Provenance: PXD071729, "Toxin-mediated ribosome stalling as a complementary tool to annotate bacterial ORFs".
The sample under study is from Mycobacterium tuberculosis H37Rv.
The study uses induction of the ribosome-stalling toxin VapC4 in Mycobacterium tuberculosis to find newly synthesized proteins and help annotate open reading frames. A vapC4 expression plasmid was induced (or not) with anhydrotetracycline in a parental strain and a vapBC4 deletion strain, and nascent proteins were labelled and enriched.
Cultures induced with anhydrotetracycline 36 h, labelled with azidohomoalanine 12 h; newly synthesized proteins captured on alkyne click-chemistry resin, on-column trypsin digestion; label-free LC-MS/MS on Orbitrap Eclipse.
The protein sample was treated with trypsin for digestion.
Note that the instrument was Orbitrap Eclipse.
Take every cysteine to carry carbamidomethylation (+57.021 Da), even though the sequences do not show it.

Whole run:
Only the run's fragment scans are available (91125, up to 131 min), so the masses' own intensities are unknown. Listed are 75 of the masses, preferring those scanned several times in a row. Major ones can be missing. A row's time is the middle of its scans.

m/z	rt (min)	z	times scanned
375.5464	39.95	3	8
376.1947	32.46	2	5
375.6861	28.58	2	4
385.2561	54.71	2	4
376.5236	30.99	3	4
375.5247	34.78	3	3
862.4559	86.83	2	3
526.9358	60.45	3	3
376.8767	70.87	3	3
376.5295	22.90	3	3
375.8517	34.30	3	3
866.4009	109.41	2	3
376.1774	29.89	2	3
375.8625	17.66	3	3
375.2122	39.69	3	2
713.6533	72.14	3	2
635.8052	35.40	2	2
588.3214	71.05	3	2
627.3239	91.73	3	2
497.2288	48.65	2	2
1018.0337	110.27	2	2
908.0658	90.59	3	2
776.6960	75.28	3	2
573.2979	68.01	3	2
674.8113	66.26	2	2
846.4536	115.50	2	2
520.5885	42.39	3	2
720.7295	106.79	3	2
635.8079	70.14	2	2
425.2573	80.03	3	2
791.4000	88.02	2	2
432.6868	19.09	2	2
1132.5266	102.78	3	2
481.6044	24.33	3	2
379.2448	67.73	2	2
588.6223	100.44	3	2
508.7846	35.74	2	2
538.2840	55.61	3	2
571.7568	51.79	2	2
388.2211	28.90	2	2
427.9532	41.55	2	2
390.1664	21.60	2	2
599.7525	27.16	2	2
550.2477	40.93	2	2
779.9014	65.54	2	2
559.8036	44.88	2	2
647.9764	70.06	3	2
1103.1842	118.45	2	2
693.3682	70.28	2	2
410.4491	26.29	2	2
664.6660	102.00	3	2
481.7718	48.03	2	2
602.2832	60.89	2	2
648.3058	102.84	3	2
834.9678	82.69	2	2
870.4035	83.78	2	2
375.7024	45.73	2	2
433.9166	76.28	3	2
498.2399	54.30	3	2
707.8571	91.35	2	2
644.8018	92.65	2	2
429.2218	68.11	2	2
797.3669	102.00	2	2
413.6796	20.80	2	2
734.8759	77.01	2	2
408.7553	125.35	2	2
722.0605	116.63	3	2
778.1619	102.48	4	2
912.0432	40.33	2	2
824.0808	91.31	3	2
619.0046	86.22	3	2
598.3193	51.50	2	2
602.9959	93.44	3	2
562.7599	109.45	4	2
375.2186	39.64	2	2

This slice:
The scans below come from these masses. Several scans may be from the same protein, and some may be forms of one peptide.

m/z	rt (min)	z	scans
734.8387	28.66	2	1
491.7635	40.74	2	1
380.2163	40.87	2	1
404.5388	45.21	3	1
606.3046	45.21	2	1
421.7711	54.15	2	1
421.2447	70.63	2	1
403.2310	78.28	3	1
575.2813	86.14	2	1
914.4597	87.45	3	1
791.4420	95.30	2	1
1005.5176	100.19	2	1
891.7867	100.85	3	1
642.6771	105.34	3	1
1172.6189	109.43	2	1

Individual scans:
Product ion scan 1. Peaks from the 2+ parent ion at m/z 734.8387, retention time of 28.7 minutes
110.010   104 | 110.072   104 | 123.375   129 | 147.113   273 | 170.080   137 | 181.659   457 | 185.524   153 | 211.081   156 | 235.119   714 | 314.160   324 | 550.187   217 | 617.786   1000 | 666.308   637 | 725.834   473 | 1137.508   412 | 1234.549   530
Fragment ions: y1+ +K at 147.113; y10+ at 1137.508; y11+ +P at 1234.549; y11++ at 617.786; y12++ +P at 666.308; b2+ +HP at 235.119; b3-H2O+ at 314.160; precursor-H2O++ at 725.834; immonium H at 110.072
Proposed peptides: {"HPPPQTYDEAADK": 0.90}

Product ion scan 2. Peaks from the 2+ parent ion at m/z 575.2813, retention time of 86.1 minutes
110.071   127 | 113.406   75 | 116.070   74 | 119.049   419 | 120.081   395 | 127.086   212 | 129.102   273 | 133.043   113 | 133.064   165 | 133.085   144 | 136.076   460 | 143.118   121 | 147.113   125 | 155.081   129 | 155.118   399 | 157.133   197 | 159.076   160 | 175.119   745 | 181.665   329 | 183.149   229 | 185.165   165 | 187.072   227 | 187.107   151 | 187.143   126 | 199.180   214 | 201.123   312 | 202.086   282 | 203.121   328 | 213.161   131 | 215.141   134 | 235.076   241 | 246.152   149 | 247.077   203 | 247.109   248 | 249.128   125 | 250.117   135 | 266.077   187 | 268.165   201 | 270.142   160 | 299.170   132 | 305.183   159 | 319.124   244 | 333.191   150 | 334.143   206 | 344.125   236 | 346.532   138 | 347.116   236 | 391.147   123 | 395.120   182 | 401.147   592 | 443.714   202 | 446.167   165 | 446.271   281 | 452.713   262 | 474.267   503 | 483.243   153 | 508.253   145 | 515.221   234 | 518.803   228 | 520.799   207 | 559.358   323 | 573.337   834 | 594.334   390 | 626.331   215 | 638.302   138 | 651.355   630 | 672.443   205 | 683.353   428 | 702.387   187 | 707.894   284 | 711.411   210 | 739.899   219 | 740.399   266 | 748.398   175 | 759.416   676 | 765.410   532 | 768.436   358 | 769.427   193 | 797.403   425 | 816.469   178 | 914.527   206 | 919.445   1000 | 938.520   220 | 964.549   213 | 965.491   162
Fragment ions: y1+ +R at 175.119; y4+ +ALD at 474.267; y5+ +V at 573.337; y6+ +W at 759.416; y7+ +C at 919.445; b3+ +VMC at 391.147; a2+ at 203.121; immonium C(cam) at 133.043
Proposed peptides: {"VMCWVALDR": 0.99}

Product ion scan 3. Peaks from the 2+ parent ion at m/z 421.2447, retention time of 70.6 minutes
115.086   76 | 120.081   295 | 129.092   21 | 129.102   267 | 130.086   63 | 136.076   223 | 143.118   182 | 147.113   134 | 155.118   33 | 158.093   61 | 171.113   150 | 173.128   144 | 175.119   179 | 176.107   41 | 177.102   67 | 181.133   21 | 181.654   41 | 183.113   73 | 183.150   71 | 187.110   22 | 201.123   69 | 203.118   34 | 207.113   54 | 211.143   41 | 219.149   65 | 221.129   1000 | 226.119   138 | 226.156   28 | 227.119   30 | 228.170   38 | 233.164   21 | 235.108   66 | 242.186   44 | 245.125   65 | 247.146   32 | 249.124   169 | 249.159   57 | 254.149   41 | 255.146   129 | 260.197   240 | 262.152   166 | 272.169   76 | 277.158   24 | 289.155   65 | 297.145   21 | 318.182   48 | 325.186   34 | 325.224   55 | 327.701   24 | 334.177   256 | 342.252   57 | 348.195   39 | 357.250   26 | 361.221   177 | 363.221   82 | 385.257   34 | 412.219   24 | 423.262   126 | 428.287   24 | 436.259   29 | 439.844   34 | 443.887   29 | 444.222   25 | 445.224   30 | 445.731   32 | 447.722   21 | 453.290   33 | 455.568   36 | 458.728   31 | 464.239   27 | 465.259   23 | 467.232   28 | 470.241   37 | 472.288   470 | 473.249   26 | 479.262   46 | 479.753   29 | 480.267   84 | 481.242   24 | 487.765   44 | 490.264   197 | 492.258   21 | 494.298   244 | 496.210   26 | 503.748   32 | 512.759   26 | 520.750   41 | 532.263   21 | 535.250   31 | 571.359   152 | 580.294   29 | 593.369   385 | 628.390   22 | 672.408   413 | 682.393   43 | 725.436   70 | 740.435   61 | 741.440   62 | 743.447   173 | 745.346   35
Fragment ions: y1+ +K at 147.113; y2+ +L at 260.197; y3+ +Y at 423.262; y4+ +A at 494.298; y5+ +V at 593.369; y6+ +F at 740.435; b2+ +TF at 249.124; b3+ +V at 348.195; y1-H2O+ at 129.102; y1-NH3+ at 130.086; y2-H2O+ at 242.186; a2+ at 221.129; int(FVA) at 318.182; int(VAY) at 334.177; int(FVAY) at 481.242; immonium F at 120.081; immonium Y at 136.076
Proposed peptides: {"TFVAYLK": 0.99}
Apparently also in the isolation window: VATVSLPR/2 at m/z 421.76, with b2+ at 171.113; y1+ at 175.119; y3+ at 385.257; y4+ at 472.288; y5+ at 571.359; y6+ at 672.408; y7+ at 743.447

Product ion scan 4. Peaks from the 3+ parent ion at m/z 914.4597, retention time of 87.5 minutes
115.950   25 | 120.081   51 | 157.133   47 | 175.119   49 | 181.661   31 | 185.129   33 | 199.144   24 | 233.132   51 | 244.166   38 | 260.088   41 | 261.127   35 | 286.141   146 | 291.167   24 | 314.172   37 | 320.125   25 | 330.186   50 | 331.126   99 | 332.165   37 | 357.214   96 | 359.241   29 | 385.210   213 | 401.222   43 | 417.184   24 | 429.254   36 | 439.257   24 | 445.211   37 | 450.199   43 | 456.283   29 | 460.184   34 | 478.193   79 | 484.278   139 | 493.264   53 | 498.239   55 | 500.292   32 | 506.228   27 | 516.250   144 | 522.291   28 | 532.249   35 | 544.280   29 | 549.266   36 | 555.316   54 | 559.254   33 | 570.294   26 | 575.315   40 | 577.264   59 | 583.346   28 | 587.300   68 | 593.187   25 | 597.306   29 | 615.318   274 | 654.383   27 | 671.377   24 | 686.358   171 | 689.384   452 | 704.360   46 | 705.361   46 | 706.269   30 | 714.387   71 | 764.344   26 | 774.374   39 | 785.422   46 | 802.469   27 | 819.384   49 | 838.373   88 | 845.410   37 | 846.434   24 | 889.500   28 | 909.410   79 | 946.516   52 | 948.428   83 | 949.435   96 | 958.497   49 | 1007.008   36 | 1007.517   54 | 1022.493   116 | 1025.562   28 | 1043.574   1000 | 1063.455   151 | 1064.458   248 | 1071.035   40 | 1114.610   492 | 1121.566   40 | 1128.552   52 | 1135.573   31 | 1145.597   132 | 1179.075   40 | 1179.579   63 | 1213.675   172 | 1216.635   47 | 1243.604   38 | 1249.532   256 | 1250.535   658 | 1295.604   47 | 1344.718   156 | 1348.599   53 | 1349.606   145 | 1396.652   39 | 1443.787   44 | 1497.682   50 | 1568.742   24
Fragment ions: y1+ +R at 175.119; y11+ at 1145.597; y12+ +A at 1216.635; y20++ at 1007.008; y22++ +GA at 1071.035; y23++ +D at 1128.552; y24++ +T at 1179.075; b2+ +AL at 185.129; a2+ at 157.133; y20++ isotope at 1007.517; y24++ isotope at 1179.579
Proposed peptides: {"ALAGATDGATATSADLHAPMALSSSSPLR as its M+1 isotope": 0.70}

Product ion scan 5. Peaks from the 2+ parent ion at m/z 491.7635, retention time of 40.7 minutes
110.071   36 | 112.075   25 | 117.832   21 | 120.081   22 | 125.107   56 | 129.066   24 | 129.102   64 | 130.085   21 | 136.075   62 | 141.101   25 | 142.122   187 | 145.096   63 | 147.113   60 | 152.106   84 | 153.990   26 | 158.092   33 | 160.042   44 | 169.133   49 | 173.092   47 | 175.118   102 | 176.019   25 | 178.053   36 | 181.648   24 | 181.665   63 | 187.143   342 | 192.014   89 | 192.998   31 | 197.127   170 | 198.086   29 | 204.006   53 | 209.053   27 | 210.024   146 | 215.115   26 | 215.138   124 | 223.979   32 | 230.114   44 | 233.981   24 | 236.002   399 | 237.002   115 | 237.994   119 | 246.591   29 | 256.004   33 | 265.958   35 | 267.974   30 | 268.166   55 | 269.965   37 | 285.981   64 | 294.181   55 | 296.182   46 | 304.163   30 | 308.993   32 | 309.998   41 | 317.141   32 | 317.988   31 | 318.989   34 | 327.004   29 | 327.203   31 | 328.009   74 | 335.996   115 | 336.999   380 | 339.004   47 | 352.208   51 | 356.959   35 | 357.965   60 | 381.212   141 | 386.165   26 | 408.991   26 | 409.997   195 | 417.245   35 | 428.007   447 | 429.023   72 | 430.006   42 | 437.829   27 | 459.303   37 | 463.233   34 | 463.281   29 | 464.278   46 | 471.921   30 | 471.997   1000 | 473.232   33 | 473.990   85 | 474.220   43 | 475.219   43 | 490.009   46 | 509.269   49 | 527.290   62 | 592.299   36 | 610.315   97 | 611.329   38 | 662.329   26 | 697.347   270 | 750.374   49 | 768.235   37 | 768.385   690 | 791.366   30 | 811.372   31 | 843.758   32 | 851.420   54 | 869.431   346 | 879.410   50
Fragment ions: y1+ +K at 147.113; y2+ +F at 294.181; y3+ +S at 381.212; y4+ +Q at 509.269; y5+ +T at 610.315; y6+ +S at 697.347; y7+ +A at 768.385; y8+ +T at 869.431; b2+ +LT at 215.138; y1-H2O+ at 129.102; y1-NH3+ at 130.085; y7-H2O+ at 750.374; y8-H2O+ at 851.420; b2-H2O+ at 197.127; b3-H2O+ at 268.166; a2+ at 187.143; int(STQ) at 317.141; immonium F at 120.081
Proposed peptides: {"LTASTQSFK": 0.99}

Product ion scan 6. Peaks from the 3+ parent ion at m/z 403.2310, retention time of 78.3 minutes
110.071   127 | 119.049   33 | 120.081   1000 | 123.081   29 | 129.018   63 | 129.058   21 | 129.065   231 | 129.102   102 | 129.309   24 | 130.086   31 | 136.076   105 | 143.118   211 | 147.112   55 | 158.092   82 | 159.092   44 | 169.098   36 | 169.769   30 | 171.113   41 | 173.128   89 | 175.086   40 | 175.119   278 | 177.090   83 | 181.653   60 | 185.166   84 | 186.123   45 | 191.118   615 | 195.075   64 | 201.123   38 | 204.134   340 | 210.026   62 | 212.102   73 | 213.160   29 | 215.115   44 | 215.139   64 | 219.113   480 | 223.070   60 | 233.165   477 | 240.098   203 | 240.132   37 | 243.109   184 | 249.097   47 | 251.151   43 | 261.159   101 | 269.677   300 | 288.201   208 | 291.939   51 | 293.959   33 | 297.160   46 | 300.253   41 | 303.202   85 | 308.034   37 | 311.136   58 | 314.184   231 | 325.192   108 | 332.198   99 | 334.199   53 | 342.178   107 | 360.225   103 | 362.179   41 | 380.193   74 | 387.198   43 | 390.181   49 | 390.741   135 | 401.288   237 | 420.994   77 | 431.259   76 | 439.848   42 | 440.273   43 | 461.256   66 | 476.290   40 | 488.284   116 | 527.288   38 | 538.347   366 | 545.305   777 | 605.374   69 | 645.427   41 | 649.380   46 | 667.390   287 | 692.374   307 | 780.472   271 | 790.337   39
Fragment ions: y1+ +R at 175.119; y2+ +L at 288.201; y3+ +L at 401.288; y4+ +H at 538.347; y4++ at 269.677; y5+ +E at 667.390; y5++ at 334.199; y6+ +L at 780.472; y6++ at 390.741; y7++ +V at 440.273; y1-NH3+ at 158.092; y5-H2O+ at 649.380; y5-H2O++ at 325.192; b2-H2O+ at 240.098; b3-H2O+ at 311.136; int(LEH) at 380.193; immonium H at 110.071
Proposed peptides: {"EQAVLEHLLR": 0.99}

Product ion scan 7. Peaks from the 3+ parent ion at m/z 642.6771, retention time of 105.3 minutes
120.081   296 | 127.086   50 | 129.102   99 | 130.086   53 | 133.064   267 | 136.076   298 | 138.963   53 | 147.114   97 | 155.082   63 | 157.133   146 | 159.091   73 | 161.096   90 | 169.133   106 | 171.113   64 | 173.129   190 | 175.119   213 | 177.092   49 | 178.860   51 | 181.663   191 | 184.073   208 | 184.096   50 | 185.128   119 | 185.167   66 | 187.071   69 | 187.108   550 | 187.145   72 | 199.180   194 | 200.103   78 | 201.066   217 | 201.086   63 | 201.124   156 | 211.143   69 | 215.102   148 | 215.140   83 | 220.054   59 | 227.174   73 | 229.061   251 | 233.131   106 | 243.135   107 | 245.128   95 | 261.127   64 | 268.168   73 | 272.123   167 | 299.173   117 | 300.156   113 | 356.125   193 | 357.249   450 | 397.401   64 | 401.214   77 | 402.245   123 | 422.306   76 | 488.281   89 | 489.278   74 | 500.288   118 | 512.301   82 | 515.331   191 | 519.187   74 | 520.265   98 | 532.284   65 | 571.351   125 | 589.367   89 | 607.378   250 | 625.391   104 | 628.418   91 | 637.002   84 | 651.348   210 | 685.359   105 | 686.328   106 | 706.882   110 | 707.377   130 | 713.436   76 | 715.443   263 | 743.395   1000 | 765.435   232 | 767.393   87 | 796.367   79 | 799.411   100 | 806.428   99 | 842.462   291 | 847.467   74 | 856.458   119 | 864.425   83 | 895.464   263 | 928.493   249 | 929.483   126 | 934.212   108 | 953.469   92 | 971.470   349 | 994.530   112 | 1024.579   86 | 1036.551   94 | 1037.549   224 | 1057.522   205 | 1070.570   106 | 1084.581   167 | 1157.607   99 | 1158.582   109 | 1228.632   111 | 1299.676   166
Fragment ions: y1+ +K at 147.114; y3+ +PI at 357.249; y5+ +VD at 571.351; y7+ +GD at 743.395; y8+ +V at 842.462; y10+ +DL at 1070.570; b2+ +LA at 185.128; b7+ at 686.328; b10+ +VAD at 971.470; y1-H2O+ at 129.102; y1-NH3+ at 130.086; b3-H2O+ at 268.168; b8-H2O+ at 767.393; b10-H2O+ at 953.469; a2+ at 157.133; precursor-NH3+++ at 637.002; int(VGD) at 272.123; int(ADL) at 300.156
Proposed peptides: {"LATPDTSVADLVGDVDPIK": 0.99}

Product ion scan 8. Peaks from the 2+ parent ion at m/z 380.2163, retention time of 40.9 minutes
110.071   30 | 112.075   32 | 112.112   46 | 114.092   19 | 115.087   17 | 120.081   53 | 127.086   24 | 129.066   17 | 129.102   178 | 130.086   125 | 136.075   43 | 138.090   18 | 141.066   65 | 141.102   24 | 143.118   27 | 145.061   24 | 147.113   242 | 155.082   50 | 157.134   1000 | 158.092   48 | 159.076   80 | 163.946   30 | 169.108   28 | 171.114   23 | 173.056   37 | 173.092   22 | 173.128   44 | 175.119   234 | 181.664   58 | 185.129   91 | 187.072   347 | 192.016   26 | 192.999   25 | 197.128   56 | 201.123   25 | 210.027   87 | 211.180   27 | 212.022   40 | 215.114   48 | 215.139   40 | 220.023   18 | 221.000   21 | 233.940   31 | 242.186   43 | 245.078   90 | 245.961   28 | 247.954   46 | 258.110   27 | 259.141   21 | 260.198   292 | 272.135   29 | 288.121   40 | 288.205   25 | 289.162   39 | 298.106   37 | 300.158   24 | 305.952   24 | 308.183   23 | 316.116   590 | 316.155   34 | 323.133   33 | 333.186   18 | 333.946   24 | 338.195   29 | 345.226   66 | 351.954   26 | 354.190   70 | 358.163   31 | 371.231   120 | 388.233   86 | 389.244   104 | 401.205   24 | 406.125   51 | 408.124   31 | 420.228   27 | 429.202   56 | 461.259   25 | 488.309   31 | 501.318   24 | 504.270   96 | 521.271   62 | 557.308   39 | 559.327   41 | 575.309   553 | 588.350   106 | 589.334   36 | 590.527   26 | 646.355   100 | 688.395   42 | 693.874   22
Fragment ions: y1+ +K at 147.113; y2+ +I at 260.198; y3+ +E at 389.244; y4+ +D at 504.270; y5+ +A at 575.309; y6+ +I at 688.395; b2+ +AI at 185.129; y1-H2O+ at 129.102; y1-NH3+ at 130.086; y2-H2O+ at 242.186; y3-H2O+ at 371.231; y5-H2O+ at 557.308; a2+ at 157.134; int(ADE-H2O) at 298.106; int(IAD) at 300.158; int(ADE) at 316.116; int(DEI) at 358.163; int(IADE) at 429.202
Proposed peptides: {"AIADEIK": 0.99}

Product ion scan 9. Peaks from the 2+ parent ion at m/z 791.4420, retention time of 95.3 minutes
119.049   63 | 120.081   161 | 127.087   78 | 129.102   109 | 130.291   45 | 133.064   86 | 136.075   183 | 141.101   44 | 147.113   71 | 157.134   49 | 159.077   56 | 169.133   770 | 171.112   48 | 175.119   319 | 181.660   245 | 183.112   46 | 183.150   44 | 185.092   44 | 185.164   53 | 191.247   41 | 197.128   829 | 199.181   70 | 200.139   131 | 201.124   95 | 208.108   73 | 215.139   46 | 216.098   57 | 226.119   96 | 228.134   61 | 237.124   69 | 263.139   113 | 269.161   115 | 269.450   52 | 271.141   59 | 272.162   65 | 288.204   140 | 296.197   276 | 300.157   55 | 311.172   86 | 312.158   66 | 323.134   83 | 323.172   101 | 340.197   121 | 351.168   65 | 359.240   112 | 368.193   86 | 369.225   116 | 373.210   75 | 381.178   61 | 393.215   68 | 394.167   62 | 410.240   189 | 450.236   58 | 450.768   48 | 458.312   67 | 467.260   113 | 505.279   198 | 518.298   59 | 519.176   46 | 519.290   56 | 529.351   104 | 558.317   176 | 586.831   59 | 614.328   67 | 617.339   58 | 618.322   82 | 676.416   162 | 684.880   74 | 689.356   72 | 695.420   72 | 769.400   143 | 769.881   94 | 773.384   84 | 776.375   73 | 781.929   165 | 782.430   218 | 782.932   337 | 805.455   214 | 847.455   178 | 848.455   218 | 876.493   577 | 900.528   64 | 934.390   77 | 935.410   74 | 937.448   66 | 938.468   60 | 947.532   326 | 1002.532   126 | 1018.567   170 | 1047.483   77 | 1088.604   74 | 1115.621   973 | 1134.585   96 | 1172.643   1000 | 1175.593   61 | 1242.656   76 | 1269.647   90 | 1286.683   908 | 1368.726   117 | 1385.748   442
Fragment ions: y1+ +R at 175.119; y2+ +L at 288.204; y3+ +A at 359.240; y4+ +V at 458.312; y5+ +A at 529.351; y6+ +F at 676.416; y7+ +E at 805.455; y8+ +A at 876.493; y9+ +A at 947.532; y10+ +A at 1018.567; y11+ +P at 1115.621; y11++ at 558.317; y12+ +G at 1172.643; y12++ at 586.831; y13+ +N at 1286.683; y14+ +V at 1385.748; b2+ +PV at 197.128; b3+ +V at 296.197; b4+ +N at 410.240; b5+ +G at 467.260; y13-NH3+ at 1269.647; y14-NH3+ at 1368.726; b4-NH3+ at 393.215; b5-NH3+ at 450.236; b7-H2O+ at 617.339; b7-NH3+ at 618.322; b8-NH3+ at 689.356; a2+ at 169.133; precursor-H2O++ at 782.430; precursor-NH3++ at 782.932; int(AV) at 171.112; int(GPA) at 226.119; int(VNG) at 271.141; int(PAAA) at 311.172; int(VNGP) at 368.193; immonium F at 120.081
Proposed peptides: {"PVVNGPAAAEFAVALR": 0.99}

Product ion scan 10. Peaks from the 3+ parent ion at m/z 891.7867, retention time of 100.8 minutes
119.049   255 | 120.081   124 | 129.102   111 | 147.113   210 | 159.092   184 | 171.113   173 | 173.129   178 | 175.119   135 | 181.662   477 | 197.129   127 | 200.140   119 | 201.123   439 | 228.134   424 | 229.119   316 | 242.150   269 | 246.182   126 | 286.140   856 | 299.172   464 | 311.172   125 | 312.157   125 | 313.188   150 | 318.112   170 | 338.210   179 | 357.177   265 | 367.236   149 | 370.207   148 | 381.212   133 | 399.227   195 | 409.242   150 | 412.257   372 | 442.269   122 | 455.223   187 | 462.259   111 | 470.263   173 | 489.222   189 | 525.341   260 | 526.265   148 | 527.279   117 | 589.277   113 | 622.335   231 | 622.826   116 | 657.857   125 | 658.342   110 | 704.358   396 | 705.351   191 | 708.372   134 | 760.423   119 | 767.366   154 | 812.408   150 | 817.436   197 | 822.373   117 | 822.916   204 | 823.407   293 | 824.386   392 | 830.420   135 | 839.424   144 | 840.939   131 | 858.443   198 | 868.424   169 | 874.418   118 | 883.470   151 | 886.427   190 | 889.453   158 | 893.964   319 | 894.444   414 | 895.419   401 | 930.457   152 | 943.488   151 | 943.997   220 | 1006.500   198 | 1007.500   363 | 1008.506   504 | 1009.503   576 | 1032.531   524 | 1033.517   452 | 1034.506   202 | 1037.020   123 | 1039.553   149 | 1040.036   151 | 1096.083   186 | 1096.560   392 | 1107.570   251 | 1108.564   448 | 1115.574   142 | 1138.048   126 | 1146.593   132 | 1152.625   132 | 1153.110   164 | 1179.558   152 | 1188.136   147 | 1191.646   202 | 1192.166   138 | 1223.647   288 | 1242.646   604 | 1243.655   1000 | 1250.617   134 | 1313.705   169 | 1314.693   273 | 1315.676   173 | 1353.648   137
Fragment ions: y1+ +K at 147.113; y2+ +V at 246.182; y4+ +TD at 462.259; y7+ +GAN at 704.358; y8+ +L at 817.436; y11+ +GGT at 1032.531; y12+ +M(ox) at 1179.558; y13+ +A at 1250.617; y17++ at 868.424; b3+ +GAV at 228.134; b4+ +A at 299.172; b5+ +L at 412.257; b6+ +I at 525.341; y1-H2O+ at 129.102; y12-CH4SO+ at 1115.574; a3+ at 200.140
Proposed peptides: {"GAVALIIADNIDEQAM(ox)GGTLGANTDVK": 0.99}
Apparently also in the isolation window: DLGLAMDAVAATGATAPLGSHAADIYAK/3 at m/z 891.12, with b2+ at 229.119; b3+ at 286.140; y3+ at 381.212; b4+ at 399.227; b5+ at 470.263; y12+ at 1242.646

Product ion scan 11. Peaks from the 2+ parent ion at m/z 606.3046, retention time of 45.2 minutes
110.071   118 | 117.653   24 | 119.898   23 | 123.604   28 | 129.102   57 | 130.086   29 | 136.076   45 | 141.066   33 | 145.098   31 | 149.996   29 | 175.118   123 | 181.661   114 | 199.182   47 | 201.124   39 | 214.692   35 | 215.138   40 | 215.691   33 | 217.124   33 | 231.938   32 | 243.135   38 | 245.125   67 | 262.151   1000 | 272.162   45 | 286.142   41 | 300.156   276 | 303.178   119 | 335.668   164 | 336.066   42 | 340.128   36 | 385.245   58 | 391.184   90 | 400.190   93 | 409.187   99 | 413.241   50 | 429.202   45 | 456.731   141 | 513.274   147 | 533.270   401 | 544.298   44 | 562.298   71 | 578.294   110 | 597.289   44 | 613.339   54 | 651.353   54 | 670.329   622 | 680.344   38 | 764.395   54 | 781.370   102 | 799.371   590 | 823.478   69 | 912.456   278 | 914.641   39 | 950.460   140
Fragment ions: y1+ +R at 175.118; y2+ +S at 262.151; y5+ +GVD at 533.270; y6+ +H at 670.329; y6++ at 335.668; y7+ +E at 799.371; y7++ at 400.190; y8+ +L at 912.456; y8++ at 456.731; y9++ +I at 513.274; b3+ +ADI at 300.156; b4+ +L at 413.241; b9+ at 950.460; y2-NH3+ at 245.125; y7-H2O++ at 391.184; a3+ at 272.162; a4+ at 385.245; int(LE-CO) at 215.138; int(LE) at 243.135; int(HGVD) at 409.187; immonium H at 110.071
Proposed peptides: {"ADILEHGVDSR": 0.99}

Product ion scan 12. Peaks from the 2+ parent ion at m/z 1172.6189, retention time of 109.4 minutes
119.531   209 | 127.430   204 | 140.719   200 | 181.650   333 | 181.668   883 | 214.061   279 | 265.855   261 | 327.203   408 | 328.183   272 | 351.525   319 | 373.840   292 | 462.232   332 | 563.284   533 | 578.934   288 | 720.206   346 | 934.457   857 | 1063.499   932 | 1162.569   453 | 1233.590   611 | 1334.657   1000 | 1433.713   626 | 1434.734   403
Fragment ions: y4+ at 462.232; y5+ +T at 563.284; y10+ at 934.457; y11+ +E at 1063.499; y12+ +V at 1162.569; y13+ +A at 1233.590; y14+ +T at 1334.657; y15+ +V at 1433.713; b4+ at 327.203
Proposed peptides: {"VLGGIDVGSLVTAVEGGSAVTTGER": 0.90}

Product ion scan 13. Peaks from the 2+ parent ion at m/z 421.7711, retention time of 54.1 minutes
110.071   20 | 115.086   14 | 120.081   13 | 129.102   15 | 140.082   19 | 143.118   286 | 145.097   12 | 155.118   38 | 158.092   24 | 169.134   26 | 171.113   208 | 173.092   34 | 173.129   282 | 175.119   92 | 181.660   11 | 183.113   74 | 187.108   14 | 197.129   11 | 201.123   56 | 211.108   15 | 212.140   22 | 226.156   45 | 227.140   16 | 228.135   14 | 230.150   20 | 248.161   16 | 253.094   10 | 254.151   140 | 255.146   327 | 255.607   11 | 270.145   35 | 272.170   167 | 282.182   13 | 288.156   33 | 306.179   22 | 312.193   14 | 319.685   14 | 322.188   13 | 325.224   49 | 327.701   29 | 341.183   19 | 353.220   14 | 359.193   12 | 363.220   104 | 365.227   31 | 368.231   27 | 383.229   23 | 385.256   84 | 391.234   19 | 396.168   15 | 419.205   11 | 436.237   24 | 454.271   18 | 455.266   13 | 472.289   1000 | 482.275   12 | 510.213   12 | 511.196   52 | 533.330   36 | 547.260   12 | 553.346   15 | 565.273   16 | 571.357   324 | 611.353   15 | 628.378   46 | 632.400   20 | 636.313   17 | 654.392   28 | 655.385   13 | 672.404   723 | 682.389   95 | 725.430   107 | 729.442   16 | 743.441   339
Fragment ions: y2+ +TK at 248.161; y5+ +VSV at 533.330; y6+ +V at 632.400; y7++ +P at 365.227; y1-H2O+ at 129.102; y2-H2O+ at 230.150
Proposed peptides: {"IPVVSVTK": 0.90}
Apparently also in the isolation window: VATVSLPR/2 at m/z 421.76, with b2+ at 171.113; y1+ at 175.119; y2+ at 272.170; y3+ at 385.256; y4+ at 472.289; y5+ at 571.357; y6+ at 672.404; y7+ at 743.441

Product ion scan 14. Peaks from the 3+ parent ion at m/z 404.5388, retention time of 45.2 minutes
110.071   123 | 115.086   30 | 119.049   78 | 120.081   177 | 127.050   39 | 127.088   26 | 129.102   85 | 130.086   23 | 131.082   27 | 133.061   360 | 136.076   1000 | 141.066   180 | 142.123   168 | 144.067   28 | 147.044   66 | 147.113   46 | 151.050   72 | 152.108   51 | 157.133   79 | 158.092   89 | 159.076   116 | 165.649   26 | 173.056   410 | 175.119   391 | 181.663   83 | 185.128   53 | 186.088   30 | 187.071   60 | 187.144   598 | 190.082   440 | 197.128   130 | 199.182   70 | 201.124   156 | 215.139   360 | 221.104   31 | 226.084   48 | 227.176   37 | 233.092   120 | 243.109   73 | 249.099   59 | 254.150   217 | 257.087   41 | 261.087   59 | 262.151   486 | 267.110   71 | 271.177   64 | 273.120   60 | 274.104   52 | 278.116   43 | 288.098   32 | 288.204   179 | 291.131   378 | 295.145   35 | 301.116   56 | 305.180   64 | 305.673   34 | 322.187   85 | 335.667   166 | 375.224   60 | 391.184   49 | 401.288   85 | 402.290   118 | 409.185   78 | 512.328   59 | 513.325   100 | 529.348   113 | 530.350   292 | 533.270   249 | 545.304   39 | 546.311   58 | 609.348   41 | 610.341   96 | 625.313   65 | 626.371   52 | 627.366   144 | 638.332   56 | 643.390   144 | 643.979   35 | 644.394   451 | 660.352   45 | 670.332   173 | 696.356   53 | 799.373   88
The same neutral mass as scan 11, in a different charge state and at about the same time. Shared peaks include scan 11's y1+, y2+, y5+, y6+, y6++ and y7+.
Fragment ions: y1+ +R at 175.119; y2+ +S at 262.151; y5+ +GVD at 533.270; y6+ +H at 670.332; y6++ at 335.667; y7+ +E at 799.373; b2+ +AD at 187.071; y1-NH3+ at 158.092; y7-H2O++ at 391.184; a2+ at 159.076; immonium H at 110.071
Proposed peptides: {"ADILEHGVDSR": 0.99}

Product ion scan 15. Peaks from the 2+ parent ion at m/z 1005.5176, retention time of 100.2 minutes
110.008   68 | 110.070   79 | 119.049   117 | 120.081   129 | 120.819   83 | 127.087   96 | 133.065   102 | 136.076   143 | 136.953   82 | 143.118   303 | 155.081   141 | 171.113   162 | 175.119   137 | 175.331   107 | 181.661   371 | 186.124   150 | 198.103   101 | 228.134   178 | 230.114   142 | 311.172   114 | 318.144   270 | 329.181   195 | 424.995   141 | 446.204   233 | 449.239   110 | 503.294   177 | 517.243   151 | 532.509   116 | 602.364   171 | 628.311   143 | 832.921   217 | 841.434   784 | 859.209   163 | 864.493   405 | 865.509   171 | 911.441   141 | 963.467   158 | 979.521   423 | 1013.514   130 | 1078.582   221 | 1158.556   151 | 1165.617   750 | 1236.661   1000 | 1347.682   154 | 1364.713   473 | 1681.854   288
Fragment ions: y1+ +R at 175.119; y4+ +NTL at 503.294; y5+ +V at 602.364; y7+ +YV at 864.493; y8+ +D at 979.521; y9+ +V at 1078.582; y10+ +S at 1165.617; y11+ +A at 1236.661; y12+ +Q at 1364.713; y15+ +PGY at 1681.854; y15++ at 841.434; b2+ +AV at 171.113; b3+ +G at 228.134; b4+ +T at 329.181; y12-NH3+ at 1347.682; y15-NH3++ at 832.921; b4-H2O+ at 311.172; b7-H2O+ at 628.311; b11-H2O+ at 1013.514; a2+ at 143.118; int(PG-CO) at 127.087; int(PG) at 155.081; int(PGY) at 318.144; int(PGYQ) at 446.204; int(PGYQA) at 517.243; immonium Y at 136.076
Proposed peptides: {"AVGTPGYQASVDYVVNTLR": 0.99}

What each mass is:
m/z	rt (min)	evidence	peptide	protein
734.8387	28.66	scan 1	HPPPQTYDEAADK	Rv2402
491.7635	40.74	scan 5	LTASTQSFK	lpqL
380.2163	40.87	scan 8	AIADEIK	Rv2402
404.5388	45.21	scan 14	ADILEHGVDSR	Rv2402
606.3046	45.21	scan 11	ADILEHGVDSR	Rv2402
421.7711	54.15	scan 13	IPVVSVTK	lpqL
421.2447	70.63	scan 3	TFVAYLK	lpqL
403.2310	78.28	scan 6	EQAVLEHLLR	Possible magnesium chelatase (P71552)
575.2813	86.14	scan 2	VMCWVALDR	Rv2402
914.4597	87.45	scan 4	ALAGATDGATATSADLHAPMALSSSSPLR as its M+1 isotope (uncertain)	Rv2402, if the peptide is right
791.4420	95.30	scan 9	PVVNGPAAAEFAVALR	lpqL
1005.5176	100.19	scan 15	AVGTPGYQASVDYVVNTLR	lpqL
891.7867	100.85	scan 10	GAVALIIADNIDEQAM(ox)GGTLGANTDVK	lpqL
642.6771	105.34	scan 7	LATPDTSVADLVGDVDPIK	Possible magnesium chelatase (P71552)
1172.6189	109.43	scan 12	VLGGIDVGSLVTAVEGGSAVTTGER	Possible magnesium chelatase (P71552)

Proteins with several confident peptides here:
- Scans 1, 2, 8, 11 and 14: 4 peptides of Trehalase (Rv2402, P71741). These scans cover residues 257-269, 480-488 and 507-524 of its 680 residues. Scan 4 may belong here too.
- Scans 3, 5, 9, 10, 13 and 15: 6 peptides of Probable lipoprotein aminopeptidase LpqL (lpqL, P96264). These scans cover residues 34-49, 76-94, 190-224, 241-249 and 383-389 of its 500 residues.
- Scans 6, 7 and 12: 3 peptides of Possible magnesium chelatase (Rv0958, P71552). These scans cover residues 137-155, 356-365 and 375-399 of its 459 residues.